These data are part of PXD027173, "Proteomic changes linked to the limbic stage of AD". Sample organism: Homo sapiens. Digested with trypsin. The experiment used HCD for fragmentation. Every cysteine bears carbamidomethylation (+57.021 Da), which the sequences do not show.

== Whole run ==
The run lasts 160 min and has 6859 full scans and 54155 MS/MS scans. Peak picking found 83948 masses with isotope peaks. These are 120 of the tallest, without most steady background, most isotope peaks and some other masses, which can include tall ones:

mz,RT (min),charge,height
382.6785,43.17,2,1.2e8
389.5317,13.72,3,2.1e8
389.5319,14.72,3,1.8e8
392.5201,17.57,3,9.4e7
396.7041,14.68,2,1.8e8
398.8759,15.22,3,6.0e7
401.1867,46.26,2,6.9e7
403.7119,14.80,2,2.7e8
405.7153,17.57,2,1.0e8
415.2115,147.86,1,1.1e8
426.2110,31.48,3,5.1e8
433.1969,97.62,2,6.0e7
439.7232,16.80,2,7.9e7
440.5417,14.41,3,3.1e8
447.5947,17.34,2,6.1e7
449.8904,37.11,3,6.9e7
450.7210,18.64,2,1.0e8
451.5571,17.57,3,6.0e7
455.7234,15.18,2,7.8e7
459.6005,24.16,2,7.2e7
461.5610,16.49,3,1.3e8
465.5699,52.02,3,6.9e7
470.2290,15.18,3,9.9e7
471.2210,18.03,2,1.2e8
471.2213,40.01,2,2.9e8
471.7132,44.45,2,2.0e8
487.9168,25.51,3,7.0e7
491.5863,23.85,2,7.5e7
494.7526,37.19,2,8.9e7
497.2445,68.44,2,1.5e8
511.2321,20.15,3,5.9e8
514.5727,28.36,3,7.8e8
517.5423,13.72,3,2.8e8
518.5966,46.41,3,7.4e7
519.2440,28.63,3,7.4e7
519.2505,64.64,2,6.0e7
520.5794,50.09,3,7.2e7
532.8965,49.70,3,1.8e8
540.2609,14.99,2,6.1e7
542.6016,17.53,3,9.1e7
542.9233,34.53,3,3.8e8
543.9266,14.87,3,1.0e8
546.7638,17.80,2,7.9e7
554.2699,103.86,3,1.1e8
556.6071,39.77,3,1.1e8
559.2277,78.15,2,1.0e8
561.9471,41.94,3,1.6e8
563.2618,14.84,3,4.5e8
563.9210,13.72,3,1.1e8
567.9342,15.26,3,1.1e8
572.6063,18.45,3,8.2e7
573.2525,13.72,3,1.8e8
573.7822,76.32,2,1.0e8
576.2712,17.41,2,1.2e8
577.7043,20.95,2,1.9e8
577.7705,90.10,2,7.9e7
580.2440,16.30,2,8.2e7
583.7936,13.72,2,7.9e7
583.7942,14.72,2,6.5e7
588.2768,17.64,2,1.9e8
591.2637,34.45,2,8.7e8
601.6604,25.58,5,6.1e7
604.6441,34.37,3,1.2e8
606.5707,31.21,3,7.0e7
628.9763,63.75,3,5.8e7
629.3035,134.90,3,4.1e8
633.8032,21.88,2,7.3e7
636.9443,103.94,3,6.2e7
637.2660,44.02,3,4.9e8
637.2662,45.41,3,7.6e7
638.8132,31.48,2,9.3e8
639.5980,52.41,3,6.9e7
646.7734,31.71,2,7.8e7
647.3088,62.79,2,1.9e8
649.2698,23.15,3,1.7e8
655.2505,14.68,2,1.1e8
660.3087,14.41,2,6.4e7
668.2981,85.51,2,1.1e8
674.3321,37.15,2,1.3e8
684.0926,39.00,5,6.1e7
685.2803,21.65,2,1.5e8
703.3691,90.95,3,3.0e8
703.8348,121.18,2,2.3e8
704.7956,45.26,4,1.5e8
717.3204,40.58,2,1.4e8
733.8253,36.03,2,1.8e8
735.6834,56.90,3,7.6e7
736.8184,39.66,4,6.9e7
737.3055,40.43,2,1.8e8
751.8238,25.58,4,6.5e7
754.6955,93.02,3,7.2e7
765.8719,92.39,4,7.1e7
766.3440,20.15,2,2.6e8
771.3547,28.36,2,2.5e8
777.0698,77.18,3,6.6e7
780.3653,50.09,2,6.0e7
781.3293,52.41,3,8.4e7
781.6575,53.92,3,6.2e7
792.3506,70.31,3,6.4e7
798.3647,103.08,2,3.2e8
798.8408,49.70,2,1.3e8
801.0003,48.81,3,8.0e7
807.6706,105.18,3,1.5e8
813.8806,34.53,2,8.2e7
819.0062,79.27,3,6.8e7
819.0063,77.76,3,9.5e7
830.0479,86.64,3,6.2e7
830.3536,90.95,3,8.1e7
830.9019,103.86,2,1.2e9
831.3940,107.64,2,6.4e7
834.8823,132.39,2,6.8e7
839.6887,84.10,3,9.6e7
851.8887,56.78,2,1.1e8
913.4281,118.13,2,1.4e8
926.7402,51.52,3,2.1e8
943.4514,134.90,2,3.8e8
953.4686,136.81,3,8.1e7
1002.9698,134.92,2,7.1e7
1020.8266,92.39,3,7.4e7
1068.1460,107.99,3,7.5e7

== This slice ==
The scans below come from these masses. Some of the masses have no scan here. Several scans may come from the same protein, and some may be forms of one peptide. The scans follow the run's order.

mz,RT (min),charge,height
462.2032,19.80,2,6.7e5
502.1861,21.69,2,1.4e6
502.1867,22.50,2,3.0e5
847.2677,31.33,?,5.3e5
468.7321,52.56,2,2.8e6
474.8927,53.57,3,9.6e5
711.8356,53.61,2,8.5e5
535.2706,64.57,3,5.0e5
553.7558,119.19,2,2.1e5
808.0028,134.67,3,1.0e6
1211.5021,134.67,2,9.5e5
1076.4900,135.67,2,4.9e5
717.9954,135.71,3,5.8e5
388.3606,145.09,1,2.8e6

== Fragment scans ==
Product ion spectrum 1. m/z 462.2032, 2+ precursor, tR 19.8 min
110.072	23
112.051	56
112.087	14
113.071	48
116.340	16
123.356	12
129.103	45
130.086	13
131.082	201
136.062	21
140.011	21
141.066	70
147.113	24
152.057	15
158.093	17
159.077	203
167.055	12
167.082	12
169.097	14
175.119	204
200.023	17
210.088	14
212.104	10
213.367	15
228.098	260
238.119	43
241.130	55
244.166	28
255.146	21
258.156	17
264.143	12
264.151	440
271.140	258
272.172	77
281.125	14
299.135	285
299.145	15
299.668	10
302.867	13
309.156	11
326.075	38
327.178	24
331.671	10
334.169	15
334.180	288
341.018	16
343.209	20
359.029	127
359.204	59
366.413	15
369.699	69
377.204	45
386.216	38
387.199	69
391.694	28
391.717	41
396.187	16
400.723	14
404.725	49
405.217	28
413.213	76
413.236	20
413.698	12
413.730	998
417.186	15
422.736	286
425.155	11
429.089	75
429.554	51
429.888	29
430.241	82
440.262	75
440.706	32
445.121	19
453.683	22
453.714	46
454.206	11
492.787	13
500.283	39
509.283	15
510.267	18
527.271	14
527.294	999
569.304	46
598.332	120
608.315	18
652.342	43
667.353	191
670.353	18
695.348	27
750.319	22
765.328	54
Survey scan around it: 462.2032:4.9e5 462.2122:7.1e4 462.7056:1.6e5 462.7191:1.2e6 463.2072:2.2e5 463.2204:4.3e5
Suggested sequence: SAS[Phospho]APASPR, high
Protein: Catenin delta-2 (CTNND2, Q9UQB3)
Fragment annotation:
112.087,immonium R-NH3
131.082,a2
141.066,b2-H2O
158.093,y1-NH3
159.077,b2
169.097,internal AP
175.119,y1
228.098,b3-H3PO4
255.146,y2-NH3
264.151,y5^2
272.172,y2
299.135,b4-H3PO4
299.668,y6^2
326.075,b3
334.180,y7-H3PO4^2
359.204,y3
369.699,y8-H3PO4^2
396.187,b5-H3PO4
413.213,prec-H3PO4^2
430.241,y4
509.283,y5-H2O
510.267,y5-NH3
527.294,y5
598.332,y6
667.353,y7-H3PO4
765.328,y7

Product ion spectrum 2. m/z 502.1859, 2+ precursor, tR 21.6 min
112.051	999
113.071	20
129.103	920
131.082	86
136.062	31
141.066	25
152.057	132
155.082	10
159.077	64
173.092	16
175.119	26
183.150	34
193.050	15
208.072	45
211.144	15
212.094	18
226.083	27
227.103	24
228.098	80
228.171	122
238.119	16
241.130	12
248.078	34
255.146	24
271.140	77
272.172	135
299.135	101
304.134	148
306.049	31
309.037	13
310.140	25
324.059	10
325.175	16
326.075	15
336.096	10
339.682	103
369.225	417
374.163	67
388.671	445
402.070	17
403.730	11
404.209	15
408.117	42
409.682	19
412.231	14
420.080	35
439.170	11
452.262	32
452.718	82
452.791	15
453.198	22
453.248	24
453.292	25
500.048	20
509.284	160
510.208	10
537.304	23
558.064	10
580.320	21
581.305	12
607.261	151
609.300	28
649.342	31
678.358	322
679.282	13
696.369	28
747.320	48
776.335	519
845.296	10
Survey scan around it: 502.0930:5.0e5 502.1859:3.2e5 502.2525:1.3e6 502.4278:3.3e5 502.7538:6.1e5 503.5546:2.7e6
Relative to scan 1, this peptide measures about 79.97 Da heavier. Shared peaks include scan 1's b2, b3, y1 and y2. Moved by the same mass, divided by the ion's charge: that scan's y3 to 439.170, y4 to 510.208, y5 to 607.261, y5^2 to 304.134, y7 to 845.296.
Suggested sequence: SAS[Phospho]APAS[Phospho]PR, high
Protein: Catenin delta-2 (CTNND2, Q9UQB3)
Fragment annotation:
131.082,a2
141.066,b2-H2O
159.077,b2
175.119,y1
228.098,b3-H3PO4
255.146,y2-NH3
272.172,y2
299.135,b4-H3PO4
304.134,y5^2
326.075,b3
336.096,internal S[Phospho]AP
374.163,y7-H3PO4^2
409.682,y8-H3PO4^2
412.231,y4-H3PO4
439.170,y3
453.198,prec-H3PO4^2
509.284,y5-H3PO4
510.208,y4
580.320,y6-H3PO4
607.261,y5
747.320,y7-H3PO4
845.296,y7

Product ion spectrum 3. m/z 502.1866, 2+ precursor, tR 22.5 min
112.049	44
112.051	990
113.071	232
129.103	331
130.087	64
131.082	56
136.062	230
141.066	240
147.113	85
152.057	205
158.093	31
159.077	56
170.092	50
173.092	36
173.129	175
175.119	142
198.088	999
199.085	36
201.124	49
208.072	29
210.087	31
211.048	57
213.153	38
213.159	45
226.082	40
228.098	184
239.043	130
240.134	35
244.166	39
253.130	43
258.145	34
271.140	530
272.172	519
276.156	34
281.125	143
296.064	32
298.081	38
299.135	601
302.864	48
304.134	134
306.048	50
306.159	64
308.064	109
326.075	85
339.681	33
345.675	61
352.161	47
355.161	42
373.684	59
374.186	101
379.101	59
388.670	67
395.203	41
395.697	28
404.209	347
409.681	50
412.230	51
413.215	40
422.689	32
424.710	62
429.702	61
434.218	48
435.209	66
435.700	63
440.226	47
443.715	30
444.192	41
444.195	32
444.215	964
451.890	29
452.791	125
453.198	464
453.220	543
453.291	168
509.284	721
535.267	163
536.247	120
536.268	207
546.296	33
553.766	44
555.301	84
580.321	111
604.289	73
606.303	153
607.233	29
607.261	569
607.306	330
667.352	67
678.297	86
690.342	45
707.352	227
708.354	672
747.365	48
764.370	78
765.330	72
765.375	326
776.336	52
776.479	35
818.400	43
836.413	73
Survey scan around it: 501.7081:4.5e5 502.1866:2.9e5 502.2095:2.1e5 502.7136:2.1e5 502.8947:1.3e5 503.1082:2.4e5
Same precursor as scan 2. A modification may sit on another residue here, which would move the fragments between the two sites. Recurring here: scan 2's b3, y1, y2, y5 and y5^2.
Suggested sequence: S[Phospho]ASAPAS[Phospho]PR, high
Protein: Catenin delta-2 (CTNND2, Q9UQB3)
Fragment annotation:
141.066,b2-H3PO4
158.093,y1-NH3
175.119,y1
211.048,a2
228.098,b3-H3PO4
239.043,b2
240.134,internal APA
272.172,y2
298.081,a3
299.135,b4-H3PO4
304.134,y5^2
308.064,b3-H2O
326.075,b3
379.101,b4-H2O
409.681,y8-H2O^2
412.230,y4-H3PO4
453.198,prec-H3PO4^2
509.284,y5-H3PO4
580.321,y6-H3PO4
607.261,y5
667.352,y7-H3PO4
678.297,y6
765.330,y7

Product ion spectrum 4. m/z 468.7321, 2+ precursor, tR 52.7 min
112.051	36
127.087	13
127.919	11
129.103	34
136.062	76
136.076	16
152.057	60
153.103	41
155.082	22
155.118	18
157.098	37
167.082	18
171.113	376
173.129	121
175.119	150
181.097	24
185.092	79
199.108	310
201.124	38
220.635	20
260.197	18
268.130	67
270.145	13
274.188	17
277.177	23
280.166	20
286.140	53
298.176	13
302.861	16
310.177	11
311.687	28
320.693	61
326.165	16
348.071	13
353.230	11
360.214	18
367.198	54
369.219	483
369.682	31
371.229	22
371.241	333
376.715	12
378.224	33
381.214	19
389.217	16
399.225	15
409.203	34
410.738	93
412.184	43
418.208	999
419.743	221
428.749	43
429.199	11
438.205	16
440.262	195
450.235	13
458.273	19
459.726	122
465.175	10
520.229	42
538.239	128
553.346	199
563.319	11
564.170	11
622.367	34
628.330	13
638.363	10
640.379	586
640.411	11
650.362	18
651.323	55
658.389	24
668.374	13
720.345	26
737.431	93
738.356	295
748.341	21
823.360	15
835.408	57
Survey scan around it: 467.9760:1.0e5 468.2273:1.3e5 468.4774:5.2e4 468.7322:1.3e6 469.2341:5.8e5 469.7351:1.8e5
Suggested sequence: TPSIS[Phospho]PVR, high
Protein: Catenin delta-2 (CTNND2, Q9UQB3)
Fragment annotation:
157.098,internal PS-CO
167.082,internal PS-H2O
171.113,a2
173.129,internal SI-CO
175.119,y1
181.097,b2-H2O
185.092,internal PS
199.108,b2
201.124,internal SI
220.635,y4-H3PO4^2
268.130,b3-H2O
274.188,y2
277.177,y5-H3PO4^2
280.166,internal PSI-H2O
286.140,b3
298.176,internal PSI
320.693,y6-H3PO4^2
326.165,y5^2
353.230,y3-H2O
369.219,y7-H3PO4^2
369.682,y6^2
371.229,a4
371.241,y3
381.214,b4-H2O
399.225,b4
409.203,y7-H2O^2
418.208,y7^2
419.743,prec-H3PO4^2
440.262,y4-H3PO4
459.726,prec-H2O^2
465.175,internal PSIS[Phospho]
520.229,y4-H2O
538.239,y4
553.346,y5-H3PO4
640.379,y6-H3PO4
651.323,y5
720.345,y6-H2O
737.431,y7-H3PO4
738.356,y6
835.408,y7

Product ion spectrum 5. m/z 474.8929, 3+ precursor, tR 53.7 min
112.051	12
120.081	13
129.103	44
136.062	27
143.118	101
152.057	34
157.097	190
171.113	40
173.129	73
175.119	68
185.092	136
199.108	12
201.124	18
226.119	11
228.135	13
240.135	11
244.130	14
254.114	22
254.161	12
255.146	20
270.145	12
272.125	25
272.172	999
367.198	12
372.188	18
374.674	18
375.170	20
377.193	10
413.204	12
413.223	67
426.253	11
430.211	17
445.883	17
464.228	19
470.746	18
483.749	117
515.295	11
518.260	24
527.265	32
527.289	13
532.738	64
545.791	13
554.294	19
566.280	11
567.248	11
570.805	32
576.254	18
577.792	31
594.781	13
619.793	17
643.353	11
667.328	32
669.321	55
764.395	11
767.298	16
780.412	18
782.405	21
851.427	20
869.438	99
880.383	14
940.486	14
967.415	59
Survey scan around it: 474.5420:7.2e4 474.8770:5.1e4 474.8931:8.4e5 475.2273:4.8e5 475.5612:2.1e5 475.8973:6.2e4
Suggested sequence: SPSIDS[Phospho]IQKDPR, high
Protein: Catenin delta-2 (CTNND2, Q9UQB3) (or a close relative)
Fragment annotation:
157.097,a2
173.129,internal SI-CO
175.119,y1
185.092,b2
201.124,internal SI
244.130,a3
254.114,b3-H2O
254.161,y2-H2O
255.146,y2-NH3
272.125,b3
272.172,y2
367.198,b4-H2O
372.188,internal QKD
413.204,internal PSID
445.883,y11^3
470.746,y8-H3PO4^2
515.295,y4
527.265,b10-H3PO4^2
527.289,y9-H3PO4^2
567.248,b10-H2O^2
570.805,y10-H3PO4^2
576.254,b10^2
619.793,y10^2
643.353,y5
940.486,y8-H3PO4

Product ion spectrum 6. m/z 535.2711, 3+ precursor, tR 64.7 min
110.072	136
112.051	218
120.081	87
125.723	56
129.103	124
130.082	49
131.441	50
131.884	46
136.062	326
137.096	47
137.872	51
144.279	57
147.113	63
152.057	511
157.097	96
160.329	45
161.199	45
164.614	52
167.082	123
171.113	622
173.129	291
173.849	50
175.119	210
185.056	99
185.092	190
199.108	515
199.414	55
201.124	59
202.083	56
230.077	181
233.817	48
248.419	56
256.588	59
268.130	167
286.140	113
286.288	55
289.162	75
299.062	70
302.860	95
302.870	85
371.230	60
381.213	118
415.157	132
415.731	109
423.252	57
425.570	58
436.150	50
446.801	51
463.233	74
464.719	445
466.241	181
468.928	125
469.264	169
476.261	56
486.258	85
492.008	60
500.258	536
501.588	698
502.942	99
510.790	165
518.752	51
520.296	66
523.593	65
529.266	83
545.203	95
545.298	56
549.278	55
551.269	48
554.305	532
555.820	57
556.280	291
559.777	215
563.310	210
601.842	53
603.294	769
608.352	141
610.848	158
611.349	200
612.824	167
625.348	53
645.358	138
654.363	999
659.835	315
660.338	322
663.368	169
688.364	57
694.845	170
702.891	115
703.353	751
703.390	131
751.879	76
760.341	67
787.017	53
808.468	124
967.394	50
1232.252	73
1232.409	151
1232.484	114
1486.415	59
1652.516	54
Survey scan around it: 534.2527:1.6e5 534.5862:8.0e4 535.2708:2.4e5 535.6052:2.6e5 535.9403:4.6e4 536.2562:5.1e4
Compared with scan 4, the neutral mass is about 667.34 Da heavier. The peaks in common include that scan's b2, b3 and y1. Shifted by that mass, divided by the ion's charge: that scan's y5^2 to 659.835 (y11^2 here), y6^2 to 703.353 (y12^2 here), y7^2 to 751.879 (y13^2 here).
Suggested sequence: TPSISPVRVS[Phospho]PNNR, high
Protein: Catenin delta-2 (CTNND2, Q9UQB3)
Fragment annotation:
157.097,internal PS-CO
167.082,internal PS-H2O
171.113,a2
173.129,internal SI-CO
175.119,y1
185.092,internal PS
199.108,b2
201.124,internal SI
268.130,b3-H2O
286.140,b3
289.162,y2
381.213,b4-H2O
486.258,b5
500.258,y4
501.588,y13^3
510.790,y9-H3PO4^2
529.266,prec-H2O^3
551.269,y9-NH3^2
554.305,y10-H3PO4^2
559.777,y9^2
603.294,y10^2
610.848,y11-H3PO4^2
611.349,y11-H3PO4^2+i
654.363,y12-H3PO4^2
659.835,y11^2
660.338,y11^2+i
694.845,y12-NH3^2
702.891,y13-H3PO4^2
703.353,y12^2
703.390,y13-H3PO4^2+i
751.879,y13^2

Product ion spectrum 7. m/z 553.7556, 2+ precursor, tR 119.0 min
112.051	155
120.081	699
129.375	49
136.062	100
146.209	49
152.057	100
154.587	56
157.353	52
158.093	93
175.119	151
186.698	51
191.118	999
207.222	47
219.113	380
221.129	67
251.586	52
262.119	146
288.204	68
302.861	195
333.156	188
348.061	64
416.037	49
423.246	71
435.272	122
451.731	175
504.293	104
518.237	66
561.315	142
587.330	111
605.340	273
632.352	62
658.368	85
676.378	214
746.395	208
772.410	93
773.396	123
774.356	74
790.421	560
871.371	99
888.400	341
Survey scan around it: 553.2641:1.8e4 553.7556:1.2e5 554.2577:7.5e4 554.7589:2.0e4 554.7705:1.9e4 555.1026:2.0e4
Suggested sequence: AFNATS[Phospho]FLR, fairly high / AFNAT[Phospho]SFLR, very low
Protein: Calcium/calmodulin-dependent protein kinase type 1B (PNCK, Q6P2M8)
Fragment annotation (best match):
120.081,immonium F
158.093,y1-NH3
175.119,y1
191.118,a2
219.113,b2
262.119,internal FN
288.204,y2
333.156,b3
435.272,y3
504.293,y4-H3PO4
518.237,y8^2
605.340,y5-H3PO4
676.378,y6-H3PO4
774.356,y6
790.421,y7-H3PO4
871.371,y7-NH3
888.400,y7

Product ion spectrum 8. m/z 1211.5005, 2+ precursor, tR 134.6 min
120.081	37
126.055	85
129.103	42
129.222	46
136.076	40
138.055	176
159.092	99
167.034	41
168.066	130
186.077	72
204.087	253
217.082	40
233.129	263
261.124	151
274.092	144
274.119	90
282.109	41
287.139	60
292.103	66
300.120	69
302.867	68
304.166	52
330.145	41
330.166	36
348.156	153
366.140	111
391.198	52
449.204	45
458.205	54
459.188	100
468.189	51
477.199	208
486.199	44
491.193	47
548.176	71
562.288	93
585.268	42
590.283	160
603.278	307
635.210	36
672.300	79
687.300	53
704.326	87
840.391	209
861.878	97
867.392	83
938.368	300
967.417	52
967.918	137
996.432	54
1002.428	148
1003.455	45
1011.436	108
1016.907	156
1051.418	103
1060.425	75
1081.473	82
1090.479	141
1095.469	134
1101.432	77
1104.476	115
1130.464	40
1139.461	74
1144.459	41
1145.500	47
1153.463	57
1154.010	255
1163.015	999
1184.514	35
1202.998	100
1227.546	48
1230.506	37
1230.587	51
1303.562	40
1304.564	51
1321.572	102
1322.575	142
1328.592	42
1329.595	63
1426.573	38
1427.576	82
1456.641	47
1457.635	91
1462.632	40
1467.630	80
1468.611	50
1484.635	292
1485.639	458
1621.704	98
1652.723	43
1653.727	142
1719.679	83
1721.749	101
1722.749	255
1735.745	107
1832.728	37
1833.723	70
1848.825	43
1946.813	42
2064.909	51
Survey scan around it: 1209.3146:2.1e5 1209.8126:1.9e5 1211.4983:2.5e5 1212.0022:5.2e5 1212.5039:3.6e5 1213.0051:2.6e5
Suggested sequence: PYSELNYETSHYPAS[Phospho]PDSWV, high
Protein: Catenin delta-2 (CTNND2, Q9UQB3)
Fragment annotation:
136.076,immonium Y
159.092,immonium W
233.129,a2
261.124,b2
282.109,internal PDS-H2O
300.120,internal PDS
304.166,y2
330.145,b3-H2O
330.166,internal SEL
348.156,b3
391.198,y3
449.204,a4
459.188,b4-H2O
477.199,b4
486.199,internal PDSW
548.176,internal PAS[Phospho]PD
562.288,a5
585.268,y5-H2O
590.283,b5
603.278,y5
635.210,internal PAS[Phospho]PDS
672.300,y6-H3PO4
687.300,b6-NH3
704.326,b6
840.391,y8-H3PO4
867.392,b7
938.368,y8
967.417,b17-H3PO4^2
996.432,b8
1003.455,y9-H3PO4
1101.432,y9
1144.459,b19-NH3^2
1184.514,b10
1202.998,prec-NH3^2
1227.546,y11-H3PO4
1303.562,b11-H2O
1304.564,b11-H2O+i
1321.572,b11
1322.575,b11+i
1328.592,y12-H3PO4
1329.595,y12-H3PO4+i
1426.573,y12
1456.641,a12
1457.635,y13-H3PO4
1484.635,b12
1485.639,b12+i
1652.723,b14
1721.749,b15-H3PO4
1832.728,y15
1833.723,y15+i

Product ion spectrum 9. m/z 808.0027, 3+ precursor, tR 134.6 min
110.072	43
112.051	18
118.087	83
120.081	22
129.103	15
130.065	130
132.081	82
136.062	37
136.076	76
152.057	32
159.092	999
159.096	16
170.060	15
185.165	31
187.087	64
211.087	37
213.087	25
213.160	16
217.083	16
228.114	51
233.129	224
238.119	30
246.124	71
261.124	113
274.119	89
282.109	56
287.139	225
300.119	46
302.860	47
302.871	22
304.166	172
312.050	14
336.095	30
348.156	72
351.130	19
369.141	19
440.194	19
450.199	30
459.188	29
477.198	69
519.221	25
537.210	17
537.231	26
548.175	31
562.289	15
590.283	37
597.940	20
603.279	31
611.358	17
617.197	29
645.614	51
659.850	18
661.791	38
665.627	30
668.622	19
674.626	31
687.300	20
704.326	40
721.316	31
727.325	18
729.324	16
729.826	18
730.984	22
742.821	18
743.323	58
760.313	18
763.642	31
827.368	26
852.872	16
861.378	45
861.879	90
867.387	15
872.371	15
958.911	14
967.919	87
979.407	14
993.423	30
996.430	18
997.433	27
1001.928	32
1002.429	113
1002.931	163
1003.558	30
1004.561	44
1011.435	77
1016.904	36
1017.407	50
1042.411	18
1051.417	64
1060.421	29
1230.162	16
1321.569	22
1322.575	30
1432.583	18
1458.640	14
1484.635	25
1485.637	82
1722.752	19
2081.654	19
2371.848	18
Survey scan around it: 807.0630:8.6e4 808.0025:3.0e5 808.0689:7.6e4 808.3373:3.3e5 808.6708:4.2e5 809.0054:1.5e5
Same neutral mass as scan 8, at another charge and at about the same time. Shared peaks include scan 8's b5, b6, b7, b8, b11, b12, y2 and y5.
Suggested sequence: PYSELNYETSHYPAS[Phospho]PDSWV, high
Protein: Catenin delta-2 (CTNND2, Q9UQB3)
Fragment annotation:
110.072,immonium H
118.087,y1
136.076,immonium Y
159.092,immonium W
213.087,internal PD
217.083,internal SE
233.129,a2
246.124,internal SW-CO
261.124,b2
274.119,internal SW
282.109,internal PDS-H2O
300.119,internal PDS
304.166,y2
336.095,internal PAS[Phospho]
348.156,b3
459.188,b4-H2O
477.198,b4
548.175,internal PAS[Phospho]PD
562.289,a5
590.283,b5
603.279,y5
687.300,b6-NH3
704.326,b6
729.324,y13-H3PO4^2
729.826,y13-H3PO4^2+i
742.821,b12^2
861.378,b15-H3PO4^2
861.879,b15-H3PO4^2+i
867.387,b7
979.407,b8-NH3
996.430,b8
1051.417,b18-NH3^2
1321.569,b11
1322.575,b11+i
1484.635,b12

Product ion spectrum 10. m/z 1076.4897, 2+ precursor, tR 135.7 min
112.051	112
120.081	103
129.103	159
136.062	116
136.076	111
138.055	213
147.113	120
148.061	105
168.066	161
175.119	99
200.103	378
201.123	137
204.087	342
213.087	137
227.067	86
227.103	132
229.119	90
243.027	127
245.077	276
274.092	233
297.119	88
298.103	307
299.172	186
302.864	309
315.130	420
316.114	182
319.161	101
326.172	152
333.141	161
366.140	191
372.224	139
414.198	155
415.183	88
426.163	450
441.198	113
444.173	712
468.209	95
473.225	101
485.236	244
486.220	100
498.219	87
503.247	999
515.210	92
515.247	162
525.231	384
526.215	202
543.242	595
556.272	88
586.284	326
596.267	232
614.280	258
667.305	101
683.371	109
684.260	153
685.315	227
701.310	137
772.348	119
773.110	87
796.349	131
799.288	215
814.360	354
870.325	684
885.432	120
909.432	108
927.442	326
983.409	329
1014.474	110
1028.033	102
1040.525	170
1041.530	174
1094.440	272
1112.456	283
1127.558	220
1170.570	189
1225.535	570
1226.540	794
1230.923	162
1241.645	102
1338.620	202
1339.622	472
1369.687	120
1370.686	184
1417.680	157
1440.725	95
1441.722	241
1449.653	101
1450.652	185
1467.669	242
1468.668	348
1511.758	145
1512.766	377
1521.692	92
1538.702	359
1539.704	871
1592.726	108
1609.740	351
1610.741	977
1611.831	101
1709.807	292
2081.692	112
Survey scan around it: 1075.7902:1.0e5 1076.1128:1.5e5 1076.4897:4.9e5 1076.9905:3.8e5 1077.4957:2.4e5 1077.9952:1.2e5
Suggested sequence: EDAQVAAEILEIADT[Phospho]PSGDK, high
Protein: Annexin A6 (ANXA6, P08133)
Fragment annotation:
129.103,y1-H2O
147.113,y1
200.103,internal AQ
227.067,b2-H2O
245.077,b2
298.103,b3-H2O
299.172,internal AQV
315.130,internal DAQ
316.114,b3
319.161,y3
414.198,internal DAQV
426.163,b4-H2O
444.173,b4
485.236,y5-H2O
486.220,y5-NH3
503.247,y5
515.247,a5
525.231,b5-H2O
526.215,b5-NH3
543.242,b5
586.284,y6-H3PO4
596.267,b6-H2O
614.280,b6
667.305,b7-H2O
684.260,y6
685.315,b7
701.310,y7-H3PO4
772.348,y8-H3PO4
796.349,b8-H2O
799.288,y7
814.360,b8
870.325,y8
885.432,y9-H3PO4
909.432,b9-H2O
927.442,b9
983.409,y9
1014.474,y10-H3PO4
1040.525,b10
1041.530,b10+i
1094.440,y10-H2O
1112.456,y10
1127.558,y11-H3PO4
1225.535,y11
1226.540,y11+i
1338.620,y12
1369.687,y13-H3PO4
1370.686,y13-H3PO4+i
1440.725,y14-H3PO4
1449.653,y13-H2O
1467.669,y13
1468.668,y13+i
1511.758,y15-H3PO4
1538.702,y14
1609.740,y15

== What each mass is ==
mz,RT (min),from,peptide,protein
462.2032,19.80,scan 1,SAS[Phospho]APASPR,CTNND2
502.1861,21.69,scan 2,SAS[Phospho]APAS[Phospho]PR,CTNND2
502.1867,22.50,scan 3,S[Phospho]ASAPAS[Phospho]PR,CTNND2
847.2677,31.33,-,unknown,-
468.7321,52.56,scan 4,TPSIS[Phospho]PVR,CTNND2
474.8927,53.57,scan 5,SPSIDS[Phospho]IQKDPR,CTNND2 (or a close relative)
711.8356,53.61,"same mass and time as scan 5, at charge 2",SPSIDS[Phospho]IQKDPR,CTNND2 (or a close relative)
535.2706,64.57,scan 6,TPSISPVRVS[Phospho]PNNR,CTNND2
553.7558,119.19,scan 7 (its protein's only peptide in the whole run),AFNATS[Phospho]FLR (site uncertain),PNCK (rests on one peptide)
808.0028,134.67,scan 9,PYSELNYETSHYPAS[Phospho]PDSWV,CTNND2
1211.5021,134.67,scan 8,PYSELNYETSHYPAS[Phospho]PDSWV,CTNND2
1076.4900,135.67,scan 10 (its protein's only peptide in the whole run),EDAQVAAEILEIADT[Phospho]PSGDK,ANXA6 (rests on one peptide)
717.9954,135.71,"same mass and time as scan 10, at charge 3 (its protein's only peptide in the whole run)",EDAQVAAEILEIADT[Phospho]PSGDK,ANXA6 (rests on one peptide)
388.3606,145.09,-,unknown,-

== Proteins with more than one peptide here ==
- Scans 1, 2, 3, 4, 5, 6, 8 and 9: 5 peptides of Catenin delta-2 (CTNND2, Q9UQB3). These scans cover residues 532-543, 1056-1078 and 1206-1225 of its 1225 residues. 1 of the peptides could also come from a close relative.